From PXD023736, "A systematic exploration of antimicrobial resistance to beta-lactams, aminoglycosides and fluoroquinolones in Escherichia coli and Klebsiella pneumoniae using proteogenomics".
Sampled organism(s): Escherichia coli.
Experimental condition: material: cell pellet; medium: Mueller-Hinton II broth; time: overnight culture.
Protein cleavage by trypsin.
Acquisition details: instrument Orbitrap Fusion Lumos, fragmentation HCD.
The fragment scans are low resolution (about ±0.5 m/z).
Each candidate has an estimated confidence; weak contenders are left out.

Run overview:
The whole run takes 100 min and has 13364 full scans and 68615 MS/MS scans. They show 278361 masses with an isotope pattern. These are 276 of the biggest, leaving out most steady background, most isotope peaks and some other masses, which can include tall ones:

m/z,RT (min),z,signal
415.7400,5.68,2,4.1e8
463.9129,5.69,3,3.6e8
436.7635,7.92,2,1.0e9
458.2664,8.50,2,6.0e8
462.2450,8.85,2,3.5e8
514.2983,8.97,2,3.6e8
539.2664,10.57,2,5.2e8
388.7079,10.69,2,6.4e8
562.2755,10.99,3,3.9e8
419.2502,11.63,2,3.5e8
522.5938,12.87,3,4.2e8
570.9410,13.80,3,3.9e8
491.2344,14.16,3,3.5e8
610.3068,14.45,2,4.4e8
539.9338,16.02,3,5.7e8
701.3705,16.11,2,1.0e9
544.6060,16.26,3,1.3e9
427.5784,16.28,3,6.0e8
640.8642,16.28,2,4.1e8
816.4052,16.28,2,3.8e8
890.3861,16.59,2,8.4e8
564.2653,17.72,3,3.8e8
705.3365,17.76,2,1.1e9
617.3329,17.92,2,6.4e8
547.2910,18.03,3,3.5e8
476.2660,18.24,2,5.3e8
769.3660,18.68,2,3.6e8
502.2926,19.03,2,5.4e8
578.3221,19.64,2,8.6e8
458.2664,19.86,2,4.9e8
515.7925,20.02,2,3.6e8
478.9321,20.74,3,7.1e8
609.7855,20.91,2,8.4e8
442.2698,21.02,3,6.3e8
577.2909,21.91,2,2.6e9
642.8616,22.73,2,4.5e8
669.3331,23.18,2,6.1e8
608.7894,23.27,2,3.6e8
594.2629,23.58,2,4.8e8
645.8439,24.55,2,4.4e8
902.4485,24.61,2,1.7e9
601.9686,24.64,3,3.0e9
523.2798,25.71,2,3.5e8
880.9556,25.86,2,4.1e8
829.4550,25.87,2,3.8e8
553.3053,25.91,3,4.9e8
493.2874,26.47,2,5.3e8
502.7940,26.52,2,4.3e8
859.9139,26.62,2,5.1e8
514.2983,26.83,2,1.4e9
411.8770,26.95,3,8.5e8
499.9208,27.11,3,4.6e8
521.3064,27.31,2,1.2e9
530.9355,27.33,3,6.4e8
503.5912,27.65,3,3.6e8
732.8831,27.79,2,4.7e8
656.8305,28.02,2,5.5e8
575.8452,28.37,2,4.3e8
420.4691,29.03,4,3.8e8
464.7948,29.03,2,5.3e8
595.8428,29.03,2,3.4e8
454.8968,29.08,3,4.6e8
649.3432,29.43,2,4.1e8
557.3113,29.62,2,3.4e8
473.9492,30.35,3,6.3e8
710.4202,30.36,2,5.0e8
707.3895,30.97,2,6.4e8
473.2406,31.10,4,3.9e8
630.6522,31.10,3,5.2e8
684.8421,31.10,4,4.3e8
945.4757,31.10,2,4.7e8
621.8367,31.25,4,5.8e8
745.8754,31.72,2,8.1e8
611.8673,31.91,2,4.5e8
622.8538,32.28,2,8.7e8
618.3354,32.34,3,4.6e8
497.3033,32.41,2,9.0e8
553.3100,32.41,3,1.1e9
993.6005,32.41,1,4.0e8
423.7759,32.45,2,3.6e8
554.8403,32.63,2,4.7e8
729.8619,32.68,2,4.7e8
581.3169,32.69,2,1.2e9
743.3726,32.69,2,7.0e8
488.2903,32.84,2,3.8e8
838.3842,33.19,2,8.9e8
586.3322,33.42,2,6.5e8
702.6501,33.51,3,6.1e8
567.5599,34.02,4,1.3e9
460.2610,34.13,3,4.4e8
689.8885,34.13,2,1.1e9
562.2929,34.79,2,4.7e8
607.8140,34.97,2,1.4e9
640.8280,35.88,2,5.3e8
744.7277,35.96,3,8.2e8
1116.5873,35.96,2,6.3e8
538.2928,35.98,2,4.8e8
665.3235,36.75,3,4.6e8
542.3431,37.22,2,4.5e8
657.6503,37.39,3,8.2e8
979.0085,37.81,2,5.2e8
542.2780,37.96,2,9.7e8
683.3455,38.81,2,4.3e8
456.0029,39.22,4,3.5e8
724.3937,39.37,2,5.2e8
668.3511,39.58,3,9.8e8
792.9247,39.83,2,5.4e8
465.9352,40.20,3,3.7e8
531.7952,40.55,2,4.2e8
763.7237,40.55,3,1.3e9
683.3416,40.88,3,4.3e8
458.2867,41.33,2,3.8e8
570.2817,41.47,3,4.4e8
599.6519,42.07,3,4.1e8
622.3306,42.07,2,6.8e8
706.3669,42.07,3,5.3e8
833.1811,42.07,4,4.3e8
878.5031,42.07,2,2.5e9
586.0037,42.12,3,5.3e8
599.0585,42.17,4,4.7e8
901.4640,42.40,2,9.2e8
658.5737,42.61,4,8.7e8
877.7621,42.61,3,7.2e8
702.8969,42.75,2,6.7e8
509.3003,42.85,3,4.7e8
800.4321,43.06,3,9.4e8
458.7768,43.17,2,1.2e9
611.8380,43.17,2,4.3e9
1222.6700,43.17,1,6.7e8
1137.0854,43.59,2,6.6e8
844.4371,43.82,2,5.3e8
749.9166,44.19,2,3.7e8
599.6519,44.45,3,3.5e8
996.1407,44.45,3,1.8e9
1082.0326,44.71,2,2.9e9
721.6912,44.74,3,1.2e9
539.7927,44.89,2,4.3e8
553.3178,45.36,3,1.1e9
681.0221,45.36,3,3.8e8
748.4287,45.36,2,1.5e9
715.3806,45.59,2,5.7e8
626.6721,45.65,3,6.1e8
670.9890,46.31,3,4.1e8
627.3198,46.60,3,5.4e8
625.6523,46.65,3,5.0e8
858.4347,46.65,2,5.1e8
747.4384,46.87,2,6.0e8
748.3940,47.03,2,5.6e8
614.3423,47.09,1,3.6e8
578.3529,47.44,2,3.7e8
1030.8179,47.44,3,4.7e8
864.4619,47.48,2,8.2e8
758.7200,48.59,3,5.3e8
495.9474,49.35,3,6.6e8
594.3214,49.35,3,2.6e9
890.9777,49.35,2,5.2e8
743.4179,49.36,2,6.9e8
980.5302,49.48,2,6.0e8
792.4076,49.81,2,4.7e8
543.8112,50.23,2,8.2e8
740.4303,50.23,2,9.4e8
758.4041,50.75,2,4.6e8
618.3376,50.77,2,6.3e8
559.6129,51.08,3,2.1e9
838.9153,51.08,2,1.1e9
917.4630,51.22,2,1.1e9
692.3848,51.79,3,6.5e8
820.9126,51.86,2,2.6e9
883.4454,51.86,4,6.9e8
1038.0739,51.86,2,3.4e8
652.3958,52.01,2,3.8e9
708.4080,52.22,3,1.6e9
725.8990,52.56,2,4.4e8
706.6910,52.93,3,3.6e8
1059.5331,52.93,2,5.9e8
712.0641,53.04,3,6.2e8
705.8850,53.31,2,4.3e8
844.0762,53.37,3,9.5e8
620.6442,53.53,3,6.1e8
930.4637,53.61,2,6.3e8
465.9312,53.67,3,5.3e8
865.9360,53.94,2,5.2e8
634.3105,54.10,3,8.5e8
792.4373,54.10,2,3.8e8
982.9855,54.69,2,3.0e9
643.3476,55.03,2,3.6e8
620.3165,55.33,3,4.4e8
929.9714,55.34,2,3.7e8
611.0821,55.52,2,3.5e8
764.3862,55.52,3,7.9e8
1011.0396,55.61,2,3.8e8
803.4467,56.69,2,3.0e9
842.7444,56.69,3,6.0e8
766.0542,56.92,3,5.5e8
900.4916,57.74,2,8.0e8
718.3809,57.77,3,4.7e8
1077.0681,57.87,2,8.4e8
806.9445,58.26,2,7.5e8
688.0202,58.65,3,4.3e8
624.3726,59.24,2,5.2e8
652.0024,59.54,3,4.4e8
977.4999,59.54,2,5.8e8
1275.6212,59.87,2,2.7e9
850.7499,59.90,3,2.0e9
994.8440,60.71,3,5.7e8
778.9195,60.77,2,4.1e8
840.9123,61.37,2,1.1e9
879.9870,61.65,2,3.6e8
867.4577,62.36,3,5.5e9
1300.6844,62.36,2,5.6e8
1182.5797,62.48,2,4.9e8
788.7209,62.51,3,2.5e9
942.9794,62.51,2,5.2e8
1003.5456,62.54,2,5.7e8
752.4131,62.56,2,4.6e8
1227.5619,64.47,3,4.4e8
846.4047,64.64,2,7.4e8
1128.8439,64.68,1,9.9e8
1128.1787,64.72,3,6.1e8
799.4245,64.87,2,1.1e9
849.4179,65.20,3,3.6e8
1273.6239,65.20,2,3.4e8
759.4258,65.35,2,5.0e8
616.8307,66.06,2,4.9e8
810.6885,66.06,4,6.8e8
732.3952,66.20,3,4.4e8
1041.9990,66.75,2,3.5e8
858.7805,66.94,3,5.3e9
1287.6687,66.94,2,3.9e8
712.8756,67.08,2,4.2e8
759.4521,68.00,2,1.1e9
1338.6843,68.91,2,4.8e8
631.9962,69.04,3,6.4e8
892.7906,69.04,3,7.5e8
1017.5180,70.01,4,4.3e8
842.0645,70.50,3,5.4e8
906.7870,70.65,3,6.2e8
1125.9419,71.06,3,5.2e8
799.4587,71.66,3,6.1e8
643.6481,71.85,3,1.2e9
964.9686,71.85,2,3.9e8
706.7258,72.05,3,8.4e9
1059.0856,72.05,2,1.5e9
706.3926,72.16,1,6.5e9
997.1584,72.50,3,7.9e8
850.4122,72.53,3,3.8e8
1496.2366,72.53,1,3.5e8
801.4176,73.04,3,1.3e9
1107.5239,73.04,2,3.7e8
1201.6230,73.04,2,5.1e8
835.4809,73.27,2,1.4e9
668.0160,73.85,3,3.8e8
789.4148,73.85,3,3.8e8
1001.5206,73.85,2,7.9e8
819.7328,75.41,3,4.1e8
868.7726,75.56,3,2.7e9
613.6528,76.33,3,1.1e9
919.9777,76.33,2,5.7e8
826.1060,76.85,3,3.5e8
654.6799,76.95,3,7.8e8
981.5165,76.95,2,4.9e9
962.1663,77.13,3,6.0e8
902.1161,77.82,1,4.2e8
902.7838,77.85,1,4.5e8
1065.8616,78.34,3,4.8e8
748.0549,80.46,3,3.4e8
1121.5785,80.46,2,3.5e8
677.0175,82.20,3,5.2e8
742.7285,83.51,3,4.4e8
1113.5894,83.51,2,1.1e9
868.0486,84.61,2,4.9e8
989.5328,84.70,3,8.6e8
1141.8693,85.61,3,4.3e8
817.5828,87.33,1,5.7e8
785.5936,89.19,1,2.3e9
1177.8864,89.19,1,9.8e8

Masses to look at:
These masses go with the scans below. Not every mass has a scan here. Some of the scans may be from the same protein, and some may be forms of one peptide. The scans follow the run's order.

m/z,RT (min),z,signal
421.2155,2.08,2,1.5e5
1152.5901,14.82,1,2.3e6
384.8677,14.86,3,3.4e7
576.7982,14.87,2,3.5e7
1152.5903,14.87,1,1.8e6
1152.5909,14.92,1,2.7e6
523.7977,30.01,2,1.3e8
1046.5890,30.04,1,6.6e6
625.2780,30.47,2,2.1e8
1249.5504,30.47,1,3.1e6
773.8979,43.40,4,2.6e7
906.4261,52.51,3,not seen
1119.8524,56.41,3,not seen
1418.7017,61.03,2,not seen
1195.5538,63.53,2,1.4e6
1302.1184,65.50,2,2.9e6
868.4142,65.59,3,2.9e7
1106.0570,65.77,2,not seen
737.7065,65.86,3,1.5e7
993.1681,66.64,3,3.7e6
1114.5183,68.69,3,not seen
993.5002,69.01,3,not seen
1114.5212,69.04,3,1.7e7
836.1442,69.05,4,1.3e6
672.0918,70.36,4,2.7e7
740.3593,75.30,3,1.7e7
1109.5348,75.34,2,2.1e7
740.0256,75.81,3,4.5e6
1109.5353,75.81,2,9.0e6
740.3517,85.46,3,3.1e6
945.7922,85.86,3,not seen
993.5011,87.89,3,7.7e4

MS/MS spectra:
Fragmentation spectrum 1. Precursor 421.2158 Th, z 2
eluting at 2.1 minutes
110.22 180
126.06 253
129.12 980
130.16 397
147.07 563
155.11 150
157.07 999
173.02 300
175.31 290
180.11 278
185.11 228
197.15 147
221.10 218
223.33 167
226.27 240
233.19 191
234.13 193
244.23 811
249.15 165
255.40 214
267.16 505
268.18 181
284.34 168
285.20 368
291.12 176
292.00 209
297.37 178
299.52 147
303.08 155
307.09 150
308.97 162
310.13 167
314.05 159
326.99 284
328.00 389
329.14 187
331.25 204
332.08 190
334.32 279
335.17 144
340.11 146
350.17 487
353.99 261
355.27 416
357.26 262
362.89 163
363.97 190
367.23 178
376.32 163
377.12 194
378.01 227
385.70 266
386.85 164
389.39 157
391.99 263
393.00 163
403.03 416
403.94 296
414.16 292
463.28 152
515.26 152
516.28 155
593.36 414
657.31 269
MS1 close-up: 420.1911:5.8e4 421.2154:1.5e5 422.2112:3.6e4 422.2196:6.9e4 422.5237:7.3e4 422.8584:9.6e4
Plausible peptides:
* ALM(+15.99)HEPK: 0.95
From: Uncharacterized ABC transporter ATP-binding protein YadG (yadG, P36879)
Annotation: y1+ (147.07); y2+ (244.23); y5+ (657.31); b2+ (185.11); y1-H2O+ (129.12); a2+ (157.07); H immonium (110.22)

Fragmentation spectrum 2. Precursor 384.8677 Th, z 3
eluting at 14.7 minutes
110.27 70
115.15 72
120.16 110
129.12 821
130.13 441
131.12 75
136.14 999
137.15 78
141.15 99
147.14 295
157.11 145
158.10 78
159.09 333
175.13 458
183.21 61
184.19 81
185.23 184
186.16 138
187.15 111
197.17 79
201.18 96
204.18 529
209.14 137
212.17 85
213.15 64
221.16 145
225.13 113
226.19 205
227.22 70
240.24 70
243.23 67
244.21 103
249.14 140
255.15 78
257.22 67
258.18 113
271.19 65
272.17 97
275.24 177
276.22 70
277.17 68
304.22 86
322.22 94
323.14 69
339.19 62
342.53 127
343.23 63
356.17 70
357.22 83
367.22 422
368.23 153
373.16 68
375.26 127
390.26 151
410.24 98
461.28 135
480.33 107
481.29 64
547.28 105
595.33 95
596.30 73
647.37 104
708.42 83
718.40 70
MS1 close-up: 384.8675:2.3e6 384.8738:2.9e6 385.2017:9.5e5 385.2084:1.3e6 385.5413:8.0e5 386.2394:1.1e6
Plausible peptides:
* DSNKLDLYGK: 0.99
From: Putative outer membrane porin protein NmpC (nmpC, P21420)
Annotation: y1+ (147.14); y2+ (204.18); y3+ (367.22); y3++ (184.19); y4+ (480.33); y5+ (595.33); y6+ (708.42); b3++ (159.09); y1-H2O+ (129.12); a2+ (175.13); Y immonium (136.14); y3+ isotope (368.23)

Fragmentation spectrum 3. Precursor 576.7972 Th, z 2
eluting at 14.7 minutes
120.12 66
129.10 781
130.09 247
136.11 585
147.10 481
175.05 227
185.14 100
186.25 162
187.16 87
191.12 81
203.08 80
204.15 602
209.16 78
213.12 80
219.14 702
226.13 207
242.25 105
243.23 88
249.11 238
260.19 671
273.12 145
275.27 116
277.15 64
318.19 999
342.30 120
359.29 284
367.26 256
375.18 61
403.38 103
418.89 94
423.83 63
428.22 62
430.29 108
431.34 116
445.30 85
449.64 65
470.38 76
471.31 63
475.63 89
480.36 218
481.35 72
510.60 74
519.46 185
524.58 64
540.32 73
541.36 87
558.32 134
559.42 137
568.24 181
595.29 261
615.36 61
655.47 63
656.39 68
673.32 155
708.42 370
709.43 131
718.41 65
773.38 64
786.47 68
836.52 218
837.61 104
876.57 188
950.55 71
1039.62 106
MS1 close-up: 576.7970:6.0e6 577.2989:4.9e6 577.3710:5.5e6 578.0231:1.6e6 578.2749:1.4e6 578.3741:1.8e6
The same neutral mass as scan 2, in a different charge state and at about the same time. Shared peaks include scan 2's y1+, y2+, y3+, y4+, y5+ and y6+.
Plausible peptides:
* DSNKLDLYGK: 0.99
From: Putative outer membrane porin protein NmpC (nmpC, P21420)
Annotation: y1+ (147.10); y2+ (204.15); y3+ (367.26); y4+ (480.36); y5+ (595.29); y6+ (708.42); y7+ (836.52); y7++ (418.89); y8+ (950.55); y9++ (519.46); b2+ (203.08); b4+ (445.30); b5+ (558.32); b6+ (673.32); b7+ (786.47); y1-H2O+ (129.10); y2-H2O+ (186.25); b2-H2O+ (185.14); b4-NH3+ (428.22); b5-H2O+ (540.32); b5-NH3+ (541.36); b6-H2O+ (655.47); b6-NH3+ (656.39); a2+ (175.05); Y immonium (136.11); y4+ isotope (481.35); y6+ isotope (709.43); y7+ isotope (837.61)

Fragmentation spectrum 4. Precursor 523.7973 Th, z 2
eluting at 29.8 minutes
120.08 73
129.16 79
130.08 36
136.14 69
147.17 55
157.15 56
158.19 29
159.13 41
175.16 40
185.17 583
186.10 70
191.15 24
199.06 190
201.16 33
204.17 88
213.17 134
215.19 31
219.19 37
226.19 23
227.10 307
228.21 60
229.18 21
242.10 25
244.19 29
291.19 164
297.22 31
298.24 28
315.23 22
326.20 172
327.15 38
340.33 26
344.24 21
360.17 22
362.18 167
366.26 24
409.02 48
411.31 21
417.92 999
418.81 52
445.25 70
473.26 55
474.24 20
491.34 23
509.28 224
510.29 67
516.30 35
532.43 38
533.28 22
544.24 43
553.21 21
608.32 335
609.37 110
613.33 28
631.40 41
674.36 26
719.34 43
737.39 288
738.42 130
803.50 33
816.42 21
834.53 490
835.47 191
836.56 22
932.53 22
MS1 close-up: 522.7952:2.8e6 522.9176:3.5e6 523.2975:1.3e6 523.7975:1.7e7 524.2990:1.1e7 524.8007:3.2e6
Plausible peptides:
* VLPEVFASGK: 0.99
From: Putative outer membrane porin protein NmpC (nmpC, P21420)
Annotation: y1+ (147.17); y2+ (204.17); y3+ (291.19); y4+ (362.18); y5+ (509.28); y6+ (608.32); y7+ (737.39); y8+ (834.53); y8++ (417.92); b2+ (213.17); y1-H2O+ (129.16); y4-H2O+ (344.24); y5-H2O+ (491.34); y7-H2O+ (719.34); y8-H2O+ (816.42); a2+ (185.17); a4+ (411.31); F immonium (120.08); y6+ isotope (609.37); y8+ isotope (835.47)

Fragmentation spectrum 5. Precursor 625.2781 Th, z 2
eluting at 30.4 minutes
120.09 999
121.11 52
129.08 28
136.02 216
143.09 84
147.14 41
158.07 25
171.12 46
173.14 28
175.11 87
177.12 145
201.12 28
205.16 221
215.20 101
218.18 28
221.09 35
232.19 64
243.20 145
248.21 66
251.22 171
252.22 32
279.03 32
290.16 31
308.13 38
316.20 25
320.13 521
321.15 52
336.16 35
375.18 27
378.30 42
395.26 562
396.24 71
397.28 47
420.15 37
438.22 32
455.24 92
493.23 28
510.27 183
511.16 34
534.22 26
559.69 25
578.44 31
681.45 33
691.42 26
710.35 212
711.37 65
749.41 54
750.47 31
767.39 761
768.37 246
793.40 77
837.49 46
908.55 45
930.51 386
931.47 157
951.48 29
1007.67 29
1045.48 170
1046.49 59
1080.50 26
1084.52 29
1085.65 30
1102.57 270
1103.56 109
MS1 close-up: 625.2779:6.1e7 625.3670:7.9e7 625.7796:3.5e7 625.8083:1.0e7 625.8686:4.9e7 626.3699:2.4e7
Plausible peptides:
* FGDYGSIDYGR: 0.99
From: Putative outer membrane porin protein NmpC (nmpC, P21420)
Annotation: y1+ (175.11); y2+ (232.19); y3+ (395.26); y4+ (510.27); y6+ (710.35); y7+ (767.39); y8+ (930.51); y9+ (1045.48); y10+ (1102.57); b2+ (205.16); b3+ (320.13); y1-NH3+ (158.07); y2-NH3+ (215.20); y3-NH3+ (378.30); y4-NH3+ (493.23); y7-H2O+ (749.41); y10-H2O+ (1084.52); b8-H2O+ (837.49); a2+ (177.12); a4+ (455.24); Y immonium (136.02); y3+ isotope (396.24); y4+ isotope (511.16); y6+ isotope (711.37); y7-H2O+ isotope (750.47); y7+ isotope (768.37); y8+ isotope (931.47); y9+ isotope (1046.49); y10+ isotope (1103.56)

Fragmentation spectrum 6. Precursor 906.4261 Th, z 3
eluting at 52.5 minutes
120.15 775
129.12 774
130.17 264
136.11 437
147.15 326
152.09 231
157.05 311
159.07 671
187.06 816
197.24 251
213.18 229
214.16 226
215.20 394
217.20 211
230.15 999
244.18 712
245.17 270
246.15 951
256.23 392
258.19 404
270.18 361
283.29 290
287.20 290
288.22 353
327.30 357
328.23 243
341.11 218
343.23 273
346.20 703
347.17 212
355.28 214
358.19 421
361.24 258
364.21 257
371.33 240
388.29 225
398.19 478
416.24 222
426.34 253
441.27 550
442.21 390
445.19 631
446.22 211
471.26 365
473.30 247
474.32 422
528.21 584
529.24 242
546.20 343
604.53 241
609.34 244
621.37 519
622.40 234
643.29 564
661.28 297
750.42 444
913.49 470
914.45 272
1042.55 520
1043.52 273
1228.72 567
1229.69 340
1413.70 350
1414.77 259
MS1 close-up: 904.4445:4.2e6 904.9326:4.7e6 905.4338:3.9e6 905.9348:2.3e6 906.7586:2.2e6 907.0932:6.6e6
Plausible peptides:
* GETQINDQLTGFGQWEYEFKGNR: 0.99
From: Putative outer membrane porin protein NmpC (nmpC, P21420)
Annotation: y3+ (346.20); y4+ (474.32); y5+ (621.37); y6+ (750.42); y7+ (913.49); y8+ (1042.55); y9+ (1228.72); y11+ (1413.70); b2+ (187.06); b3+ (288.22); b4+ (416.24); b6+ (643.29); y1-H2O+ (157.05); b3-H2O+ (270.18); b4-H2O+ (398.19); a4+ (388.29); F immonium (120.15); Y immonium (136.11); W immonium (159.07); y5+ isotope (622.40); y7+ isotope (914.45); y8+ isotope (1043.52); y9+ isotope (1229.69); y11+ isotope (1414.77)

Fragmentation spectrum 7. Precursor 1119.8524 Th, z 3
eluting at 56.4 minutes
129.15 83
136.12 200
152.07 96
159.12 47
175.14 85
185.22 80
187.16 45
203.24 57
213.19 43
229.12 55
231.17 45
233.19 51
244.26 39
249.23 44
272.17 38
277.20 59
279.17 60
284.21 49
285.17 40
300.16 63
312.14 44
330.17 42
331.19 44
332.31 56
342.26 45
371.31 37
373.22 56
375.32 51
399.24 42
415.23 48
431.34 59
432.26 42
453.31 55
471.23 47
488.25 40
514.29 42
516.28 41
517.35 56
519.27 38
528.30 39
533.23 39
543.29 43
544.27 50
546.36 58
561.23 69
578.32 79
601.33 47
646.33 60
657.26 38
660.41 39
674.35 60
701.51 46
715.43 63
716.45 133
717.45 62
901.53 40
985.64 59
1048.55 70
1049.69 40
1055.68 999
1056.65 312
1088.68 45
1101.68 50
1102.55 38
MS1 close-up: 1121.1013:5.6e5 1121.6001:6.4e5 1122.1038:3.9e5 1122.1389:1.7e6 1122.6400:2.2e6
Plausible peptides:
* YDANNIYLATTYSETQNM(+15.99)TVFADHFVANK: 0.90
From: Putative outer membrane porin protein NmpC (nmpC, P21420)
Annotation: y3+ (332.31); y4+ (431.34); y6+ (715.43); y8+ (901.53); y9+ (1048.55); b2+ (279.17); b18++ (1055.68); y1-H2O+ (129.15); b6-NH3+ (674.35); Y immonium (136.12); y9+ isotope (1049.69)

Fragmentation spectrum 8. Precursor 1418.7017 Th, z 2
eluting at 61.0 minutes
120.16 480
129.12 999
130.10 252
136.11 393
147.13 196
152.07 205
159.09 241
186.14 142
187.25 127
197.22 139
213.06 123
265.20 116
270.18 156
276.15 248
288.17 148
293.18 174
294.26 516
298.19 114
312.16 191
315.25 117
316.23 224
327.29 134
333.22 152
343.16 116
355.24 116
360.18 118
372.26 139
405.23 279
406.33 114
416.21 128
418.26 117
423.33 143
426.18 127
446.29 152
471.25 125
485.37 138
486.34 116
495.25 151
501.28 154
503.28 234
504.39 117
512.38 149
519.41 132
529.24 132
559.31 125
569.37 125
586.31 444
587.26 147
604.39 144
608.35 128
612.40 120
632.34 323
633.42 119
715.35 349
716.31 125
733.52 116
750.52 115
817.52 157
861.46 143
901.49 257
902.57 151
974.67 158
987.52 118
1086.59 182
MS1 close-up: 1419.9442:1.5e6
Plausible peptides:
* LGFKGETQINDQLTGFGQWEYEFK selected as M+1: 0.85
* anything else: 0.15
From: Putative outer membrane porin protein NmpC (nmpC, P21420)
Annotation: y1+ (147.13); y2+ (294.26); y3+ (423.33); y4+ (586.31); y5+ (715.35); y6+ (901.49); y8+ (1086.59); b4+ (446.29); b5+ (503.28); b6+ (632.34); b7+ (733.52); b8+ (861.46); b9+ (974.67); y1-H2O+ (129.12); y2-H2O+ (276.15); y3-H2O+ (405.23); b5-H2O+ (485.37); a4+ (418.26); a6+ (604.39); F immonium (120.16); Y immonium (136.11); W immonium (159.09); y4+ isotope (587.26); b6+ isotope (633.42); y6+ isotope (902.57)

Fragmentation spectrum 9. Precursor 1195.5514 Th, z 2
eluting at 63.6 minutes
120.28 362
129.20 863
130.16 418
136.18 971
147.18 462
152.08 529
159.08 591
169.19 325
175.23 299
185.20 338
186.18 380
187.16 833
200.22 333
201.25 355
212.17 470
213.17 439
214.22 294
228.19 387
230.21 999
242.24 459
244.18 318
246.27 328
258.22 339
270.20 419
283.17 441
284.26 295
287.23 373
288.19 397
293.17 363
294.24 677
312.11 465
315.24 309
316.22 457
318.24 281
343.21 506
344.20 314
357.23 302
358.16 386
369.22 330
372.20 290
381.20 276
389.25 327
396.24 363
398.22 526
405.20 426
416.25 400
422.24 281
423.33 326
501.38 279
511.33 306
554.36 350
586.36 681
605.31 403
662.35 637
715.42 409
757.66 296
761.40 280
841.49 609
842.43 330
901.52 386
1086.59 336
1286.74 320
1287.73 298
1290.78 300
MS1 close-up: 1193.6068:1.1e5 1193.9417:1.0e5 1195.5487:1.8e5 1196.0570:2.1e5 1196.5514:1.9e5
Compared with scan 6, this peptide measures about 327.17 Da lighter. The peaks in common include scan 6's b2+, b3+ and b4+. Moved by the same mass: scan 6's y4+ to 147.18 (y1+ here), y5+ to 294.24 (y2+ here), y6+ to 423.33 (y3+ here), y7+ to 586.36 (y4+ here), y8+ to 715.42 (y5+ here).
Plausible peptides:
* GETQINDQLTGFGQWEYEFK: 0.99
From: Putative outer membrane porin protein NmpC (nmpC, P21420)
Annotation: y1+ (147.18); y2+ (294.24); y3+ (423.33); y4+ (586.36); y5+ (715.42); y6+ (901.52); y8+ (1086.59); y10+ (1290.78); b2+ (187.16); b3+ (288.19); b4+ (416.25); y1-H2O+ (129.20); b3-H2O+ (270.20); b4-H2O+ (398.22); b5-H2O+ (511.33); a5+ (501.38); F immonium (120.28); Y immonium (136.18)

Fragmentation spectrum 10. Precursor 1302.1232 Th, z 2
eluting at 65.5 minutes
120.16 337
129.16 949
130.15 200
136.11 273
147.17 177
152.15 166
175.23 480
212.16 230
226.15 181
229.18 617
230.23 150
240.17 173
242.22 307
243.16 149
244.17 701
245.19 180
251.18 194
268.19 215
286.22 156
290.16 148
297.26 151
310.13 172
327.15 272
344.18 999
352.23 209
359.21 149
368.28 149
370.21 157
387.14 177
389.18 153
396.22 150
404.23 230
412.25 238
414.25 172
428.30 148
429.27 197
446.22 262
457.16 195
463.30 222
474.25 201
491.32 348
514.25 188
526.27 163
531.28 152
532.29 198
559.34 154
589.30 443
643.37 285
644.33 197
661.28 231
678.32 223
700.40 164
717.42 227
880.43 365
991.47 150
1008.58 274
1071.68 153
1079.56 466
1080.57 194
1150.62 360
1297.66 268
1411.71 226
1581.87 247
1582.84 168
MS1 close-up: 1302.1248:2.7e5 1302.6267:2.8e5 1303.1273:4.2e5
Plausible peptides:
* NNDFFGLVDGLNFAAQYQGKNDR: 0.99
From: Putative outer membrane porin protein NmpC (nmpC, P21420)
Annotation: y1+ (175.23); y2+ (290.16); y3+ (404.23); y4+ (532.29); y5+ (589.30); y6+ (717.42); y7+ (880.43); y8+ (1008.58); y10+ (1150.62); y11+ (1297.66); y12+ (1411.71); y14+ (1581.87); b2+ (229.18); b3+ (344.18); b4+ (491.32); y3-NH3+ (387.14); y4-H2O+ (514.25); y6-NH3+ (700.40); y8-NH3+ (991.47); b2-NH3+ (212.16); b3-NH3+ (327.15); b4-NH3+ (474.25); b6-NH3+ (678.32); a4+ (463.30); y9+ or b10+ (1079.56); F immonium (120.16); Y immonium (136.11); y14+ isotope (1582.84)

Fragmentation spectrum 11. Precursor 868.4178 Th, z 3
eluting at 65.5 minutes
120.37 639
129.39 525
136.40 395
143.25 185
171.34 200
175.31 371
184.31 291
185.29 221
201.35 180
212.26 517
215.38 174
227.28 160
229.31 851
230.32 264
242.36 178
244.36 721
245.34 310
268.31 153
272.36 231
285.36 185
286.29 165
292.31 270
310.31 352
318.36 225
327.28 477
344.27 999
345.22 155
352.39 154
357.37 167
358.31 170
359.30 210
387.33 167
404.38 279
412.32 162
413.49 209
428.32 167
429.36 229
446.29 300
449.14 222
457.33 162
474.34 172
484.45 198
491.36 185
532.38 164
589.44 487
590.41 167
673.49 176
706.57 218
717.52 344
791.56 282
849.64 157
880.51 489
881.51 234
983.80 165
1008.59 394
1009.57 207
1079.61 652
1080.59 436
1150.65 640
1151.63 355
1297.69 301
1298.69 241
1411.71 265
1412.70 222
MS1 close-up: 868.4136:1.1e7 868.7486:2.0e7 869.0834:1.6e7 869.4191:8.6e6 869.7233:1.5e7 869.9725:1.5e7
Same neutral mass as scan 10, in a different charge state and at about the same time. The peaks in common include that scan's y4+, y5+, y6+, y7+, y8+, y10+, y11+ and y12+.
Plausible peptides:
* NNDFFGLVDGLNFAAQYQGKNDR: 0.99
From: Putative outer membrane porin protein NmpC (nmpC, P21420)
Annotation: y1+ (175.31); y3+ (404.38); y4+ (532.38); y5+ (589.44); y6+ (717.52); y6++ (359.30); y7+ (880.51); y8+ (1008.59); y10+ (1150.65); y11+ (1297.69); y12+ (1411.71); y12++ (706.57); y14++ (791.56); y18++ (983.80); b2+ (229.31); b3+ (344.27); b4+ (491.36); y3-NH3+ (387.33); b4-NH3+ (474.34); y9+ or b10+ (1079.61); F immonium (120.37); y5+ isotope (590.41); y7+ isotope (881.51); y8+ isotope (1009.57); y10+ isotope (1151.63); y11+ isotope (1298.69); y12+ isotope (1412.70)

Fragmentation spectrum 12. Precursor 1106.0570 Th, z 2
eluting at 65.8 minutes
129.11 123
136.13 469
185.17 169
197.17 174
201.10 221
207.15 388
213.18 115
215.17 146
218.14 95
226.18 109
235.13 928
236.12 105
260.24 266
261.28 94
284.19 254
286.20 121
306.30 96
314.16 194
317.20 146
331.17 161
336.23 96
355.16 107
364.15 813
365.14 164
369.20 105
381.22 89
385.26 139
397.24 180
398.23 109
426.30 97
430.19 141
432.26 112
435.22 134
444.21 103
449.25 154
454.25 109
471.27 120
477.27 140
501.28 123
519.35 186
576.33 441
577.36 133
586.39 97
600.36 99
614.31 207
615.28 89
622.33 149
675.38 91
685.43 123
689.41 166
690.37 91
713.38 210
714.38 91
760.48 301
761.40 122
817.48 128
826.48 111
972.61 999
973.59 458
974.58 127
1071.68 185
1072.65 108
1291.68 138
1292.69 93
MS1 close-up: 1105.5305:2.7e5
Plausible peptides:
* YAEIASGDLGYVPDALGC(+57.02)VLK: 0.99
From: UPF0253 protein YaeP (yaeP, P0A8K6)
Annotation: y2+ (260.24); y4+ (519.35); y5+ (576.33); y6+ (689.41); y7+ (760.48); y9+ (972.61); y10+ (1071.68); y12+ (1291.68); b2+ (235.13); b3+ (364.15); b4+ (477.27); y1-H2O+ (129.11); y4-H2O+ (501.28); a2+ (207.15); a3+ (336.23); a4+ (449.25); b3+ isotope (365.14); y5+ isotope (577.36); y6+ isotope (690.37); y7+ isotope (761.40); y9+ isotope (973.59); y10+ isotope (1072.65); y12+ isotope (1292.69)

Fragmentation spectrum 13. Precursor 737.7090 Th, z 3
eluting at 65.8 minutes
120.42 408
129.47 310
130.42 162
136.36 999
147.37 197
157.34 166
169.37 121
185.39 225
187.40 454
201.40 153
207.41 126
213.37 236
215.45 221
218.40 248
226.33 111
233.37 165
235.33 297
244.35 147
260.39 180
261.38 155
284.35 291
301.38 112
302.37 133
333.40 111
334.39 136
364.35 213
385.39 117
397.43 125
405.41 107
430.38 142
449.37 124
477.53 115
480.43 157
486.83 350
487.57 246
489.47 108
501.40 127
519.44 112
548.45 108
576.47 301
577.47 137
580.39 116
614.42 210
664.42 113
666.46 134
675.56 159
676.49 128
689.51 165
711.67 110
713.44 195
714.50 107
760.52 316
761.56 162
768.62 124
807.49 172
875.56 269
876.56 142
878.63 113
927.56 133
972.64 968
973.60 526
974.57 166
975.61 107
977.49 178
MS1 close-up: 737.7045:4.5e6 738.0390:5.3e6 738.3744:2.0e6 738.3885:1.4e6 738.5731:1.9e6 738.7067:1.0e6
The same neutral mass as scan 12, in a different charge state and at about the same time. Shared peaks include that scan's b3+, b4+, y2+, y4+, y5+, y6+, y7+ and y9+.
Plausible peptides:
* YAEIASGDLGYVPDALGC(+57.02)VLK: 0.99
From: UPF0253 protein YaeP (yaeP, P0A8K6)
Annotation: y1+ (147.37); y2+ (260.39); y4+ (519.44); y5+ (576.47); y6+ (689.51); y7+ (760.52); y8+ (875.56); y9+ (972.64); y9++ (486.83); b2+ (235.33); b3+ (364.35); b4+ (477.53); b5+ (548.45); b8+ (807.49); b10+ (977.49); b10++ (489.47); y4-H2O+ (501.40); Y immonium (136.36); y5+ isotope (577.47); y7+ isotope (761.56); y8+ isotope (876.56); y9+ isotope (973.60)

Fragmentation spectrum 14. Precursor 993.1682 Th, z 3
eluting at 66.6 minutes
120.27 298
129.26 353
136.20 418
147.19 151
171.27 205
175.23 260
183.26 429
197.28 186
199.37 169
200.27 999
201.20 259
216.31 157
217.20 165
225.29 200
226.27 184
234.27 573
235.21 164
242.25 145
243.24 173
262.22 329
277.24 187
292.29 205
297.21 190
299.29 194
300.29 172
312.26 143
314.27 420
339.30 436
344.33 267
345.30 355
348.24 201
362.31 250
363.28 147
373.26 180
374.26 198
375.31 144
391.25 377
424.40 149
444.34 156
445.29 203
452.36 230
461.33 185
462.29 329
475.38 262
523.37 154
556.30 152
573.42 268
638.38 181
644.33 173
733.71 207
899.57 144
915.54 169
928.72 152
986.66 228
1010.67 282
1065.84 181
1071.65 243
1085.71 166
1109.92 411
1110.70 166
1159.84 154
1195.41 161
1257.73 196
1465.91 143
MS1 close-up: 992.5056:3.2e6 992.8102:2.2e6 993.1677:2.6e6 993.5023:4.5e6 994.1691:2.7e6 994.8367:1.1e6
Plausible peptides:
* AQNFEAVAQYQFDFGLRPSVAYLQSK: 0.90
From: Putative outer membrane porin protein NmpC (nmpC, P21420)
Annotation: y1+ (147.19); y2+ (234.27); y3+ (362.31); y4+ (475.38); y5+ (638.38); y13+ (1465.91); y13++ (733.71); y16++ (928.72); y19++ (1109.92); b2+ (200.27); b3+ (314.27); b4+ (461.33); b16++ (915.54); b19++ (1085.71); y1-H2O+ (129.26); y2-H2O+ (216.31); y2-NH3+ (217.20); y3-H2O+ (344.33); y3-NH3+ (345.30); b2-NH3+ (183.26); b3-NH3+ (297.21); b4-NH3+ (444.34); b6-NH3+ (644.33); F immonium (120.27); Y immonium (136.20)

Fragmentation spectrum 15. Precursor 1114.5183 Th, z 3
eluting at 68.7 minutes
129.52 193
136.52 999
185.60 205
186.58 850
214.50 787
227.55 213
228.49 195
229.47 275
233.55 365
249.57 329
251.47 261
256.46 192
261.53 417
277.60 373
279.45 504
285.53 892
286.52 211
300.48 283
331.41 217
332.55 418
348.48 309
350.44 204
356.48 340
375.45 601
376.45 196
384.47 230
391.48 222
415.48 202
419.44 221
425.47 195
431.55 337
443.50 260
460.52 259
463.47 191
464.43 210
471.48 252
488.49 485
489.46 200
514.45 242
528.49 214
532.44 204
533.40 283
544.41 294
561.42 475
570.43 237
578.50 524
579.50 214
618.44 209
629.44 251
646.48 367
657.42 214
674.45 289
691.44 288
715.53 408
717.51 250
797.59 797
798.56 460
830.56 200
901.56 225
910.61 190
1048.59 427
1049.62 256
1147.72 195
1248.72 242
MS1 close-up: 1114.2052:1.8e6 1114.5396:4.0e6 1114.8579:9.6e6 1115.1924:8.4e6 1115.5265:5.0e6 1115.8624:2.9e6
Compared with scan 7, the neutral mass is about 16.00 Da lighter. Recurring here: scan 7's b2+, y3+, y4+, y6+, y8+ and y9+.
Plausible peptides:
* YDANNIYLATTYSETQNMTVFADHFVANK: 0.99
From: Putative outer membrane porin protein NmpC (nmpC, P21420)
Annotation: y2+ (261.53); y3+ (332.55); y4+ (431.55); y6+ (715.53); y8+ (901.56); y9+ (1048.59); y11+ (1248.72); y16+++ (618.44); b2+ (279.45); b3+ (350.44); b4+ (464.43); b6+ (691.44); b6-NH3+ (674.45); a2+ (251.47); y5+ or b5+ (578.50); y7+ or y22+++ (830.56); y10+ or b20++ (1147.72); Y immonium (136.52); y9+ isotope (1049.62)

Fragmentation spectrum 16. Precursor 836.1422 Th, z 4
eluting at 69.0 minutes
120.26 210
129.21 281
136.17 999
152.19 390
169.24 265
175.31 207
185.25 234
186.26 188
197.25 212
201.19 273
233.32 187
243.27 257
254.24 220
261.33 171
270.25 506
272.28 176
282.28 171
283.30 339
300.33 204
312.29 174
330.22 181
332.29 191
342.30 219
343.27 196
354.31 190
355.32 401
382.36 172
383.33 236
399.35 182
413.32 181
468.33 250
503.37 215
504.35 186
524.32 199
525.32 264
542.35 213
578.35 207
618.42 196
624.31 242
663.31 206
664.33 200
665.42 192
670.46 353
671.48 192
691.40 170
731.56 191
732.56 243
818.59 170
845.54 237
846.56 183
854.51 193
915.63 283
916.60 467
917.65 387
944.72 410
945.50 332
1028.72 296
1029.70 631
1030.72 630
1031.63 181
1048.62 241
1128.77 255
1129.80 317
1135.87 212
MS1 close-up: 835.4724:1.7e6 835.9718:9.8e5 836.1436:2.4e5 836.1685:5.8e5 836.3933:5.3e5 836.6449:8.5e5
Same neutral mass as scan 15, in a different charge state and at about the same time. The peaks in common include scan 15's b6+, y2+, y3+ and y9+.
Plausible peptides:
* YDANNIYLATTYSETQNMTVFADHFVANK: 0.90
From: Putative outer membrane porin protein NmpC (nmpC, P21420)
Annotation: y2+ (261.33); y3+ (332.29); y5+ (578.35); y9+ (1048.62); b6+ (691.40); b7+ (854.51); y4-H2O+ (413.32); a6+ (663.31); F immonium (120.26); Y immonium (136.17)

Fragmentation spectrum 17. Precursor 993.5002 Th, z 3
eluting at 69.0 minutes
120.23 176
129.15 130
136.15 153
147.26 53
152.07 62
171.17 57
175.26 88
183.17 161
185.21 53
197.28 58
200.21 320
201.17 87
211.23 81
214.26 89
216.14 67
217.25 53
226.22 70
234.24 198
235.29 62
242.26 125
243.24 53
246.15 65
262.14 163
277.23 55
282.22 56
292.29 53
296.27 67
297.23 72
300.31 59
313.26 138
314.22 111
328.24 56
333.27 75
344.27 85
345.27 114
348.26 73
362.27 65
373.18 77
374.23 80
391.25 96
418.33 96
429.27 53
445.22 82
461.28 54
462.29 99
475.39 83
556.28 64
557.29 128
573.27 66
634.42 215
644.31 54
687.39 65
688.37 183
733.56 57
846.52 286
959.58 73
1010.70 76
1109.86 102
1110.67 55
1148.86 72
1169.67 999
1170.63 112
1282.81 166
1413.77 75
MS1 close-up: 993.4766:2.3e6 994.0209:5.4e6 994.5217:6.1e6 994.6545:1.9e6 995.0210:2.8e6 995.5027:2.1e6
Plausible peptides:
* AQNFEAVAQYQFDFGLRPSVAYLQSK selected as M+1: 0.85
* anything else: 0.15
From: Putative outer membrane porin protein NmpC (nmpC, P21420)
Annotation: y1+ (147.26); y2+ (234.24); y3+ (362.27); y4+ (475.39); y10+ (1148.86); y13++ (733.56); y19++ (1109.86); b2+ (200.21); b4+ (461.28); b9+ (959.58); y1-H2O+ (129.15); y2-H2O+ (216.14); y3-H2O+ (344.27); y3-NH3+ (345.27); b2-NH3+ (183.17); b3-H2O+ (296.27); b3-NH3+ (297.23); b5-NH3+ (573.27); b6-NH3+ (644.31); F immonium (120.23); Y immonium (136.15)

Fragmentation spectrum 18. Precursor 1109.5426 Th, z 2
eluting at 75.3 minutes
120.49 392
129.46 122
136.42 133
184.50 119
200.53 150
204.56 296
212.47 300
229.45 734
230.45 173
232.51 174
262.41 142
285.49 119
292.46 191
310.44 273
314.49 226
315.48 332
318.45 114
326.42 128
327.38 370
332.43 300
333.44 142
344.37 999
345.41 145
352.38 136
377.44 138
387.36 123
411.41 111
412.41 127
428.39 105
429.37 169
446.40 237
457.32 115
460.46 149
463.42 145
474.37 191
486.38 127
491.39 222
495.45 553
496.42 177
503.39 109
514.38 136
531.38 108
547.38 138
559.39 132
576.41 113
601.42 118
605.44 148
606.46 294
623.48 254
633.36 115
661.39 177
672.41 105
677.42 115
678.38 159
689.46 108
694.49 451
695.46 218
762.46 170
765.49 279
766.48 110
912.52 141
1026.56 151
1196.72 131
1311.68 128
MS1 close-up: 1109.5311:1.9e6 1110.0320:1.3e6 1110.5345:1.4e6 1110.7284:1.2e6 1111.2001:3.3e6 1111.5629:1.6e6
Against scan 11, this peptide measures about 385.16 Da lighter. Shared peaks include scan 11's b2+, b3+ and b4+. Shifted by that mass: that scan's y5+ to 204.56 (y2+ here), y6+ to 332.43 (y3+ here), y7+ to 495.45 (y4+ here), y8+ to 623.48 (y5+ here), y10+ to 765.49 (y7+ here).
Plausible peptides:
* NNDFFGLVDGLNFAAQYQGK: 0.90
From: Putative outer membrane porin protein NmpC (nmpC, P21420)
Annotation: y2+ (204.56); y3+ (332.43); y4+ (495.45); y5+ (623.48); y6+ (694.49); y7+ (765.49); y8+ (912.52); y9+ (1026.56); y11+ (1196.72); y12+ (1311.68); b2+ (229.45); b3+ (344.37); b4+ (491.39); y5-H2O+ (605.44); y5-NH3+ (606.46); b3-H2O+ (326.42); b3-NH3+ (327.38); b4-NH3+ (474.37); b6-NH3+ (678.38); a4+ (463.42); b6-H2O+ or y6-NH3+ (677.42); F immonium (120.49); Y immonium (136.42); y4+ isotope (496.42); y7+ isotope (766.48)

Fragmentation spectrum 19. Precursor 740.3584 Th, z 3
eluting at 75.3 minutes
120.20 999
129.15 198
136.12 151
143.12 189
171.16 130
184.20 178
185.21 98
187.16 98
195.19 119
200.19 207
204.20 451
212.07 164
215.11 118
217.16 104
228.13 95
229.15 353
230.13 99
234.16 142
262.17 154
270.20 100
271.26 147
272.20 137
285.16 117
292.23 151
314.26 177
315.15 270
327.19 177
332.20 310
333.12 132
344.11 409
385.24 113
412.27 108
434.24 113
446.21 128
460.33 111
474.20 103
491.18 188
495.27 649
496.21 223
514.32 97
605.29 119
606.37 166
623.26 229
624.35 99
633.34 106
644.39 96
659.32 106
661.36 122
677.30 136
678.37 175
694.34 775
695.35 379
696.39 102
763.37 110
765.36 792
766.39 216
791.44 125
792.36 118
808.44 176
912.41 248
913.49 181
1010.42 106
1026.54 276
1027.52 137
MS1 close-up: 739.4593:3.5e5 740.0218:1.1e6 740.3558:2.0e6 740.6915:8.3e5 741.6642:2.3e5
Plausible peptides:
* NNDFFGLVDGLNFAAQYQGK selected as M+1: 0.85
* NNDFFGLVDGLN(+0.98)FAAQYQGK: 0.05
From: Putative outer membrane porin protein NmpC (nmpC, P21420)
Annotation, taking the likeliest candidate: y2+ (204.20); y3+ (332.20); y4+ (495.27); y5+ (623.26); y6+ (694.34); y7+ (765.36); y8+ (912.41); y9+ (1026.54); b2+ (229.15); b3+ (344.11); b4+ (491.18); b7+ (808.44); y1-H2O+ (129.15); y2-NH3+ (187.16); y3-NH3+ (315.15); y5-H2O+ (605.29); b2-NH3+ (212.07); b4-NH3+ (474.20); b6-H2O+ or y6-NH3+ (677.30); F immonium (120.20); Y immonium (136.12); y4+ isotope (496.21); y5+ isotope (624.35); y7+ isotope (766.39); y8+ isotope (913.49); y9+ isotope (1027.52)

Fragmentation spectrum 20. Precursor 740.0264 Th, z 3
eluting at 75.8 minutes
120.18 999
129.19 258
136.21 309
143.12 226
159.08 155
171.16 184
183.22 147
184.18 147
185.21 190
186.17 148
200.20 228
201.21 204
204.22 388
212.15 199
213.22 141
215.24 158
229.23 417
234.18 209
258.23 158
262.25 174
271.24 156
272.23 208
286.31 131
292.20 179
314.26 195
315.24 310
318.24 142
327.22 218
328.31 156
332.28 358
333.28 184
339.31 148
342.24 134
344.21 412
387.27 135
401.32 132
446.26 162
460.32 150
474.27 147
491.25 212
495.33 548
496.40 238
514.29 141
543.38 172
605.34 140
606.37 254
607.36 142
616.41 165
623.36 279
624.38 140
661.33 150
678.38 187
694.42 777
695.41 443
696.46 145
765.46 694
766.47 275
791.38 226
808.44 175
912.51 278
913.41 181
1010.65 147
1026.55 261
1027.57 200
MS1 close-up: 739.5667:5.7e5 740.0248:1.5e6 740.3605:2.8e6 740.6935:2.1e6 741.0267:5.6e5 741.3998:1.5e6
The same neutral mass as scan 18, at another charge and at about the same time. Shared peaks include that scan's y2+, y3+, y4+, y5+, y6+, y7+, y8+ and y9+.
Plausible peptides:
* NNDFFGLVDGLNFAAQYQGK: 0.99
From: Putative outer membrane porin protein NmpC (nmpC, P21420)
Annotation: y2+ (204.22); y3+ (332.28); y4+ (495.33); y5+ (623.36); y6+ (694.42); y7+ (765.46); y8+ (912.51); y9+ (1026.55); b2+ (229.23); b3+ (344.21); b4+ (491.25); b7+ (808.44); y1-H2O+ (129.19); y3-H2O+ (314.26); y3-NH3+ (315.24); y5-H2O+ (605.34); y5-NH3+ (606.37); b2-NH3+ (212.15); b4-NH3+ (474.27); b7-NH3+ or y15++ (791.38); F immonium (120.18); Y immonium (136.21); y4+ isotope (496.40); y5+ isotope (624.38); y7+ isotope (766.47); y8+ isotope (913.41); y9+ isotope (1027.57)

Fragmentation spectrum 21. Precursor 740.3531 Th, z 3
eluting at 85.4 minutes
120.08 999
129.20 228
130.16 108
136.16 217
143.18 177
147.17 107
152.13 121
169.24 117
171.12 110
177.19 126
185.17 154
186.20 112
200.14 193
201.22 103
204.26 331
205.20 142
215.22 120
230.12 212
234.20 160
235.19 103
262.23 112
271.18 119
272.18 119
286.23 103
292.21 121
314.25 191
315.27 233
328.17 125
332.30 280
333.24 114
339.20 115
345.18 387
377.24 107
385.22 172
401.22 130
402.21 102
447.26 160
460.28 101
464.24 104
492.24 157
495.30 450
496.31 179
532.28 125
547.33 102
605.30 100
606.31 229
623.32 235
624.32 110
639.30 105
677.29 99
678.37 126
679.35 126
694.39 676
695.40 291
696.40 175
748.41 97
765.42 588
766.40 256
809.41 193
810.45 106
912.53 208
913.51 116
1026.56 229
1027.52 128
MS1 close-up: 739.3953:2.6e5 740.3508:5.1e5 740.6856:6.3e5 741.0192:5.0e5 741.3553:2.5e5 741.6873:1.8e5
Against scan 18, this peptide measures about 0.97 Da heavier. Shared peaks include that scan's y2+, y3+, y4+, y5+, y6+, y7+, y8+ and y9+.
Plausible peptides:
* N(+0.98)NDFFGLVDGLNFAAQYQGK: 0.75
* NN(+0.98)DFFGLVDGLNFAAQYQGK: 0.25
From: Putative outer membrane porin protein NmpC (nmpC, P21420)
Annotation, taking the likeliest candidate: y1+ (147.17); y2+ (204.26); y3+ (332.30); y4+ (495.30); y5+ (623.32); y6+ (694.39); y7+ (765.42); y8+ (912.53); y9+ (1026.56); b2+ (230.12); b3+ (345.18); b4+ (492.24); b5+ (639.30); b7+ (809.41); y1-H2O+ (129.20); y3-H2O+ (314.25); y5-NH3+ (606.31); y7-NH3+ (748.41); b3-NH3+ (328.17); a4+ (464.24); F immonium (120.08); Y immonium (136.16); y4+ isotope (496.31); y5+ isotope (624.32); y6+ isotope (695.40); y7+ isotope (766.40); b7+ isotope (810.45); y8+ isotope (913.51); y9+ isotope (1027.52)

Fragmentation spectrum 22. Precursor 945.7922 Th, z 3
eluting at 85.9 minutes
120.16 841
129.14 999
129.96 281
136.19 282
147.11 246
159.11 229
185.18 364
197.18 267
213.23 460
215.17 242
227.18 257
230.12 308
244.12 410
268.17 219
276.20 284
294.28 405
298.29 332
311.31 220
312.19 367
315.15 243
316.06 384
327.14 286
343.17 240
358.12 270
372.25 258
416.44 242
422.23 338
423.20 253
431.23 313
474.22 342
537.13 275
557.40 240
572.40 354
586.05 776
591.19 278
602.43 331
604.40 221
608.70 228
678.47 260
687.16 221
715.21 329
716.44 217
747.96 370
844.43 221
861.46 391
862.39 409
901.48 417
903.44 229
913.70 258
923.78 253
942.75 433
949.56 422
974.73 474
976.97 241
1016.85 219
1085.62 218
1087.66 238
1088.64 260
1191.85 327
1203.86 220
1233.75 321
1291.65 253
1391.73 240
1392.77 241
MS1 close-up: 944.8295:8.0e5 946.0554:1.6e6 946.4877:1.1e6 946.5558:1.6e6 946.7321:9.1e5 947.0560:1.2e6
Relative to scan 9, this peptide measures about 445.27 Da heavier. The peaks in common include that scan's y1+, y2+, y5+ and y6+. Moved by the same mass: scan 9's b4+ to 861.46 (b8+ here).
Plausible peptides:
* LGFKGETQINDQLTGFGQWEYEFK: 0.99
From: Putative outer membrane porin protein NmpC (nmpC, P21420)
Annotation: y1+ (147.11); y2+ (294.28); y5+ (715.21); y6+ (901.48); y9+ (1233.75); y11+ (1391.73); b8+ (861.46); b8++ (431.23); b9+ (974.73); b10+ (1088.64); b11+ (1203.86); b11++ (602.43); y1-H2O+ (129.14); y2-H2O+ (276.20); b8-NH3+ (844.43); a6+ (604.40); F immonium (120.16); Y immonium (136.19); W immonium (159.11); y11+ isotope (1392.77)

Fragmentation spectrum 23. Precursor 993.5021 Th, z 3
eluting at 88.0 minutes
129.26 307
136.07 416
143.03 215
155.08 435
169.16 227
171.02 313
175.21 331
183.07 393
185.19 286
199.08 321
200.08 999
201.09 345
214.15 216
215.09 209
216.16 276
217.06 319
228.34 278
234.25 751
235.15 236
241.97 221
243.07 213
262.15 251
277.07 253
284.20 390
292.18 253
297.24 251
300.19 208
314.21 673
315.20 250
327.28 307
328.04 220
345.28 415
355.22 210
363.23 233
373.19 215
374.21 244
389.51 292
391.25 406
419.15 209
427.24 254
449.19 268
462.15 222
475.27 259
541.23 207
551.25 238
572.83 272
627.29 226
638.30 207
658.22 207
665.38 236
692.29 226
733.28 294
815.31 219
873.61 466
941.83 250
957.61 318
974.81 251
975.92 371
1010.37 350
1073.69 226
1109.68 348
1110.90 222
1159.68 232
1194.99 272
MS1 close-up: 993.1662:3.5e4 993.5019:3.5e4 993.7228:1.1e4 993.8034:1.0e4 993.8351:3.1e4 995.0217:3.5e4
Plausible peptides:
* AQNFEAVAQYQFDFGLRPSVAYLQSK selected as M+1: 0.75
* AQN(+0.98)FEAVAQYQFDFGLRPSVAYLQSK: 0.10
* anything else: 0.15
From: Putative outer membrane porin protein NmpC (nmpC, P21420)
Annotation, taking the likeliest candidate: y2+ (234.25); y4+ (475.27); y5+ (638.30); y6++ (355.22); y13++ (733.28); y17++ (1010.37); y19++ (1109.68); y21++ (1194.99); b2+ (200.08); b3+ (314.21); y1-H2O+ (129.26); y2-H2O+ (216.16); b2-NH3+ (183.07); b3-NH3+ (297.24); Y immonium (136.07)

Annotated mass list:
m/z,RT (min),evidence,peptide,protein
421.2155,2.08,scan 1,ALM(+15.99)HEPK,yadG
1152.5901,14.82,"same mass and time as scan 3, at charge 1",DSNKLDLYGK,nmpC
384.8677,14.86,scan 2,DSNKLDLYGK,nmpC
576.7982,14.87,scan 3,DSNKLDLYGK,nmpC
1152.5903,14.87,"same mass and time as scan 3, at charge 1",DSNKLDLYGK,nmpC
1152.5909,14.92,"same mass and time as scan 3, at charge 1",DSNKLDLYGK,nmpC
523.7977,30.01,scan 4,VLPEVFASGK,nmpC
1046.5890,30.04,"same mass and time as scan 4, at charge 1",VLPEVFASGK,nmpC
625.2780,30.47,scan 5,FGDYGSIDYGR,nmpC
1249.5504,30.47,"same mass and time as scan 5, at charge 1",FGDYGSIDYGR,nmpC
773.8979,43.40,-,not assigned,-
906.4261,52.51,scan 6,GETQINDQLTGFGQWEYEFKGNR,nmpC
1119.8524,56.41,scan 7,YDANNIYLATTYSETQNM(+15.99)TVFADHFVANK,nmpC
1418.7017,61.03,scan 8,LGFKGETQINDQLTGFGQWEYEFK selected as M+1,nmpC
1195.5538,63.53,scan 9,GETQINDQLTGFGQWEYEFK,nmpC
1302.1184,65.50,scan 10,NNDFFGLVDGLNFAAQYQGKNDR,nmpC
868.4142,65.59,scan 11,NNDFFGLVDGLNFAAQYQGKNDR,nmpC
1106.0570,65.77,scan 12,YAEIASGDLGYVPDALGC(+57.02)VLK,yaeP
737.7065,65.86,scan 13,YAEIASGDLGYVPDALGC(+57.02)VLK,yaeP
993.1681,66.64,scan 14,AQNFEAVAQYQFDFGLRPSVAYLQSK,nmpC
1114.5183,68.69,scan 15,YDANNIYLATTYSETQNMTVFADHFVANK,nmpC
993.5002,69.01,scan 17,AQNFEAVAQYQFDFGLRPSVAYLQSK selected as M+1,nmpC
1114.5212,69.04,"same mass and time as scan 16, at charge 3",YDANNIYLATTYSETQNMTVFADHFVANK,nmpC
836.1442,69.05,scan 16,YDANNIYLATTYSETQNMTVFADHFVANK,nmpC
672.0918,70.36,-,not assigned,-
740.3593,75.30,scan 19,NNDFFGLVDGLNFAAQYQGK selected as M+1,nmpC
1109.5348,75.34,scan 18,NNDFFGLVDGLNFAAQYQGK,nmpC
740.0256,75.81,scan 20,NNDFFGLVDGLNFAAQYQGK,nmpC
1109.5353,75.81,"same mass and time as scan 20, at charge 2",NNDFFGLVDGLNFAAQYQGK,nmpC
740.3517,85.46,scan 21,N(+0.98)NDFFGLVDGLNFAAQYQGK (site uncertain),nmpC
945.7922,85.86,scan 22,LGFKGETQINDQLTGFGQWEYEFK,nmpC
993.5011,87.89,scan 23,AQNFEAVAQYQFDFGLRPSVAYLQSK selected as M+1 (modification uncertain),nmpC

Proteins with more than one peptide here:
- Scans 2, 3, 4, 5, 6, 7, 8, 9, 10, 11, 14, 15, 16, 17, 18, 19, 20, 21, 22 and 23: 10 peptides of Putative outer membrane porin protein NmpC (nmpC, P21420). These scans cover residues 30-39, 61-87, 107-117, 159-181, 227-236 and 247-301 of its 365 residues.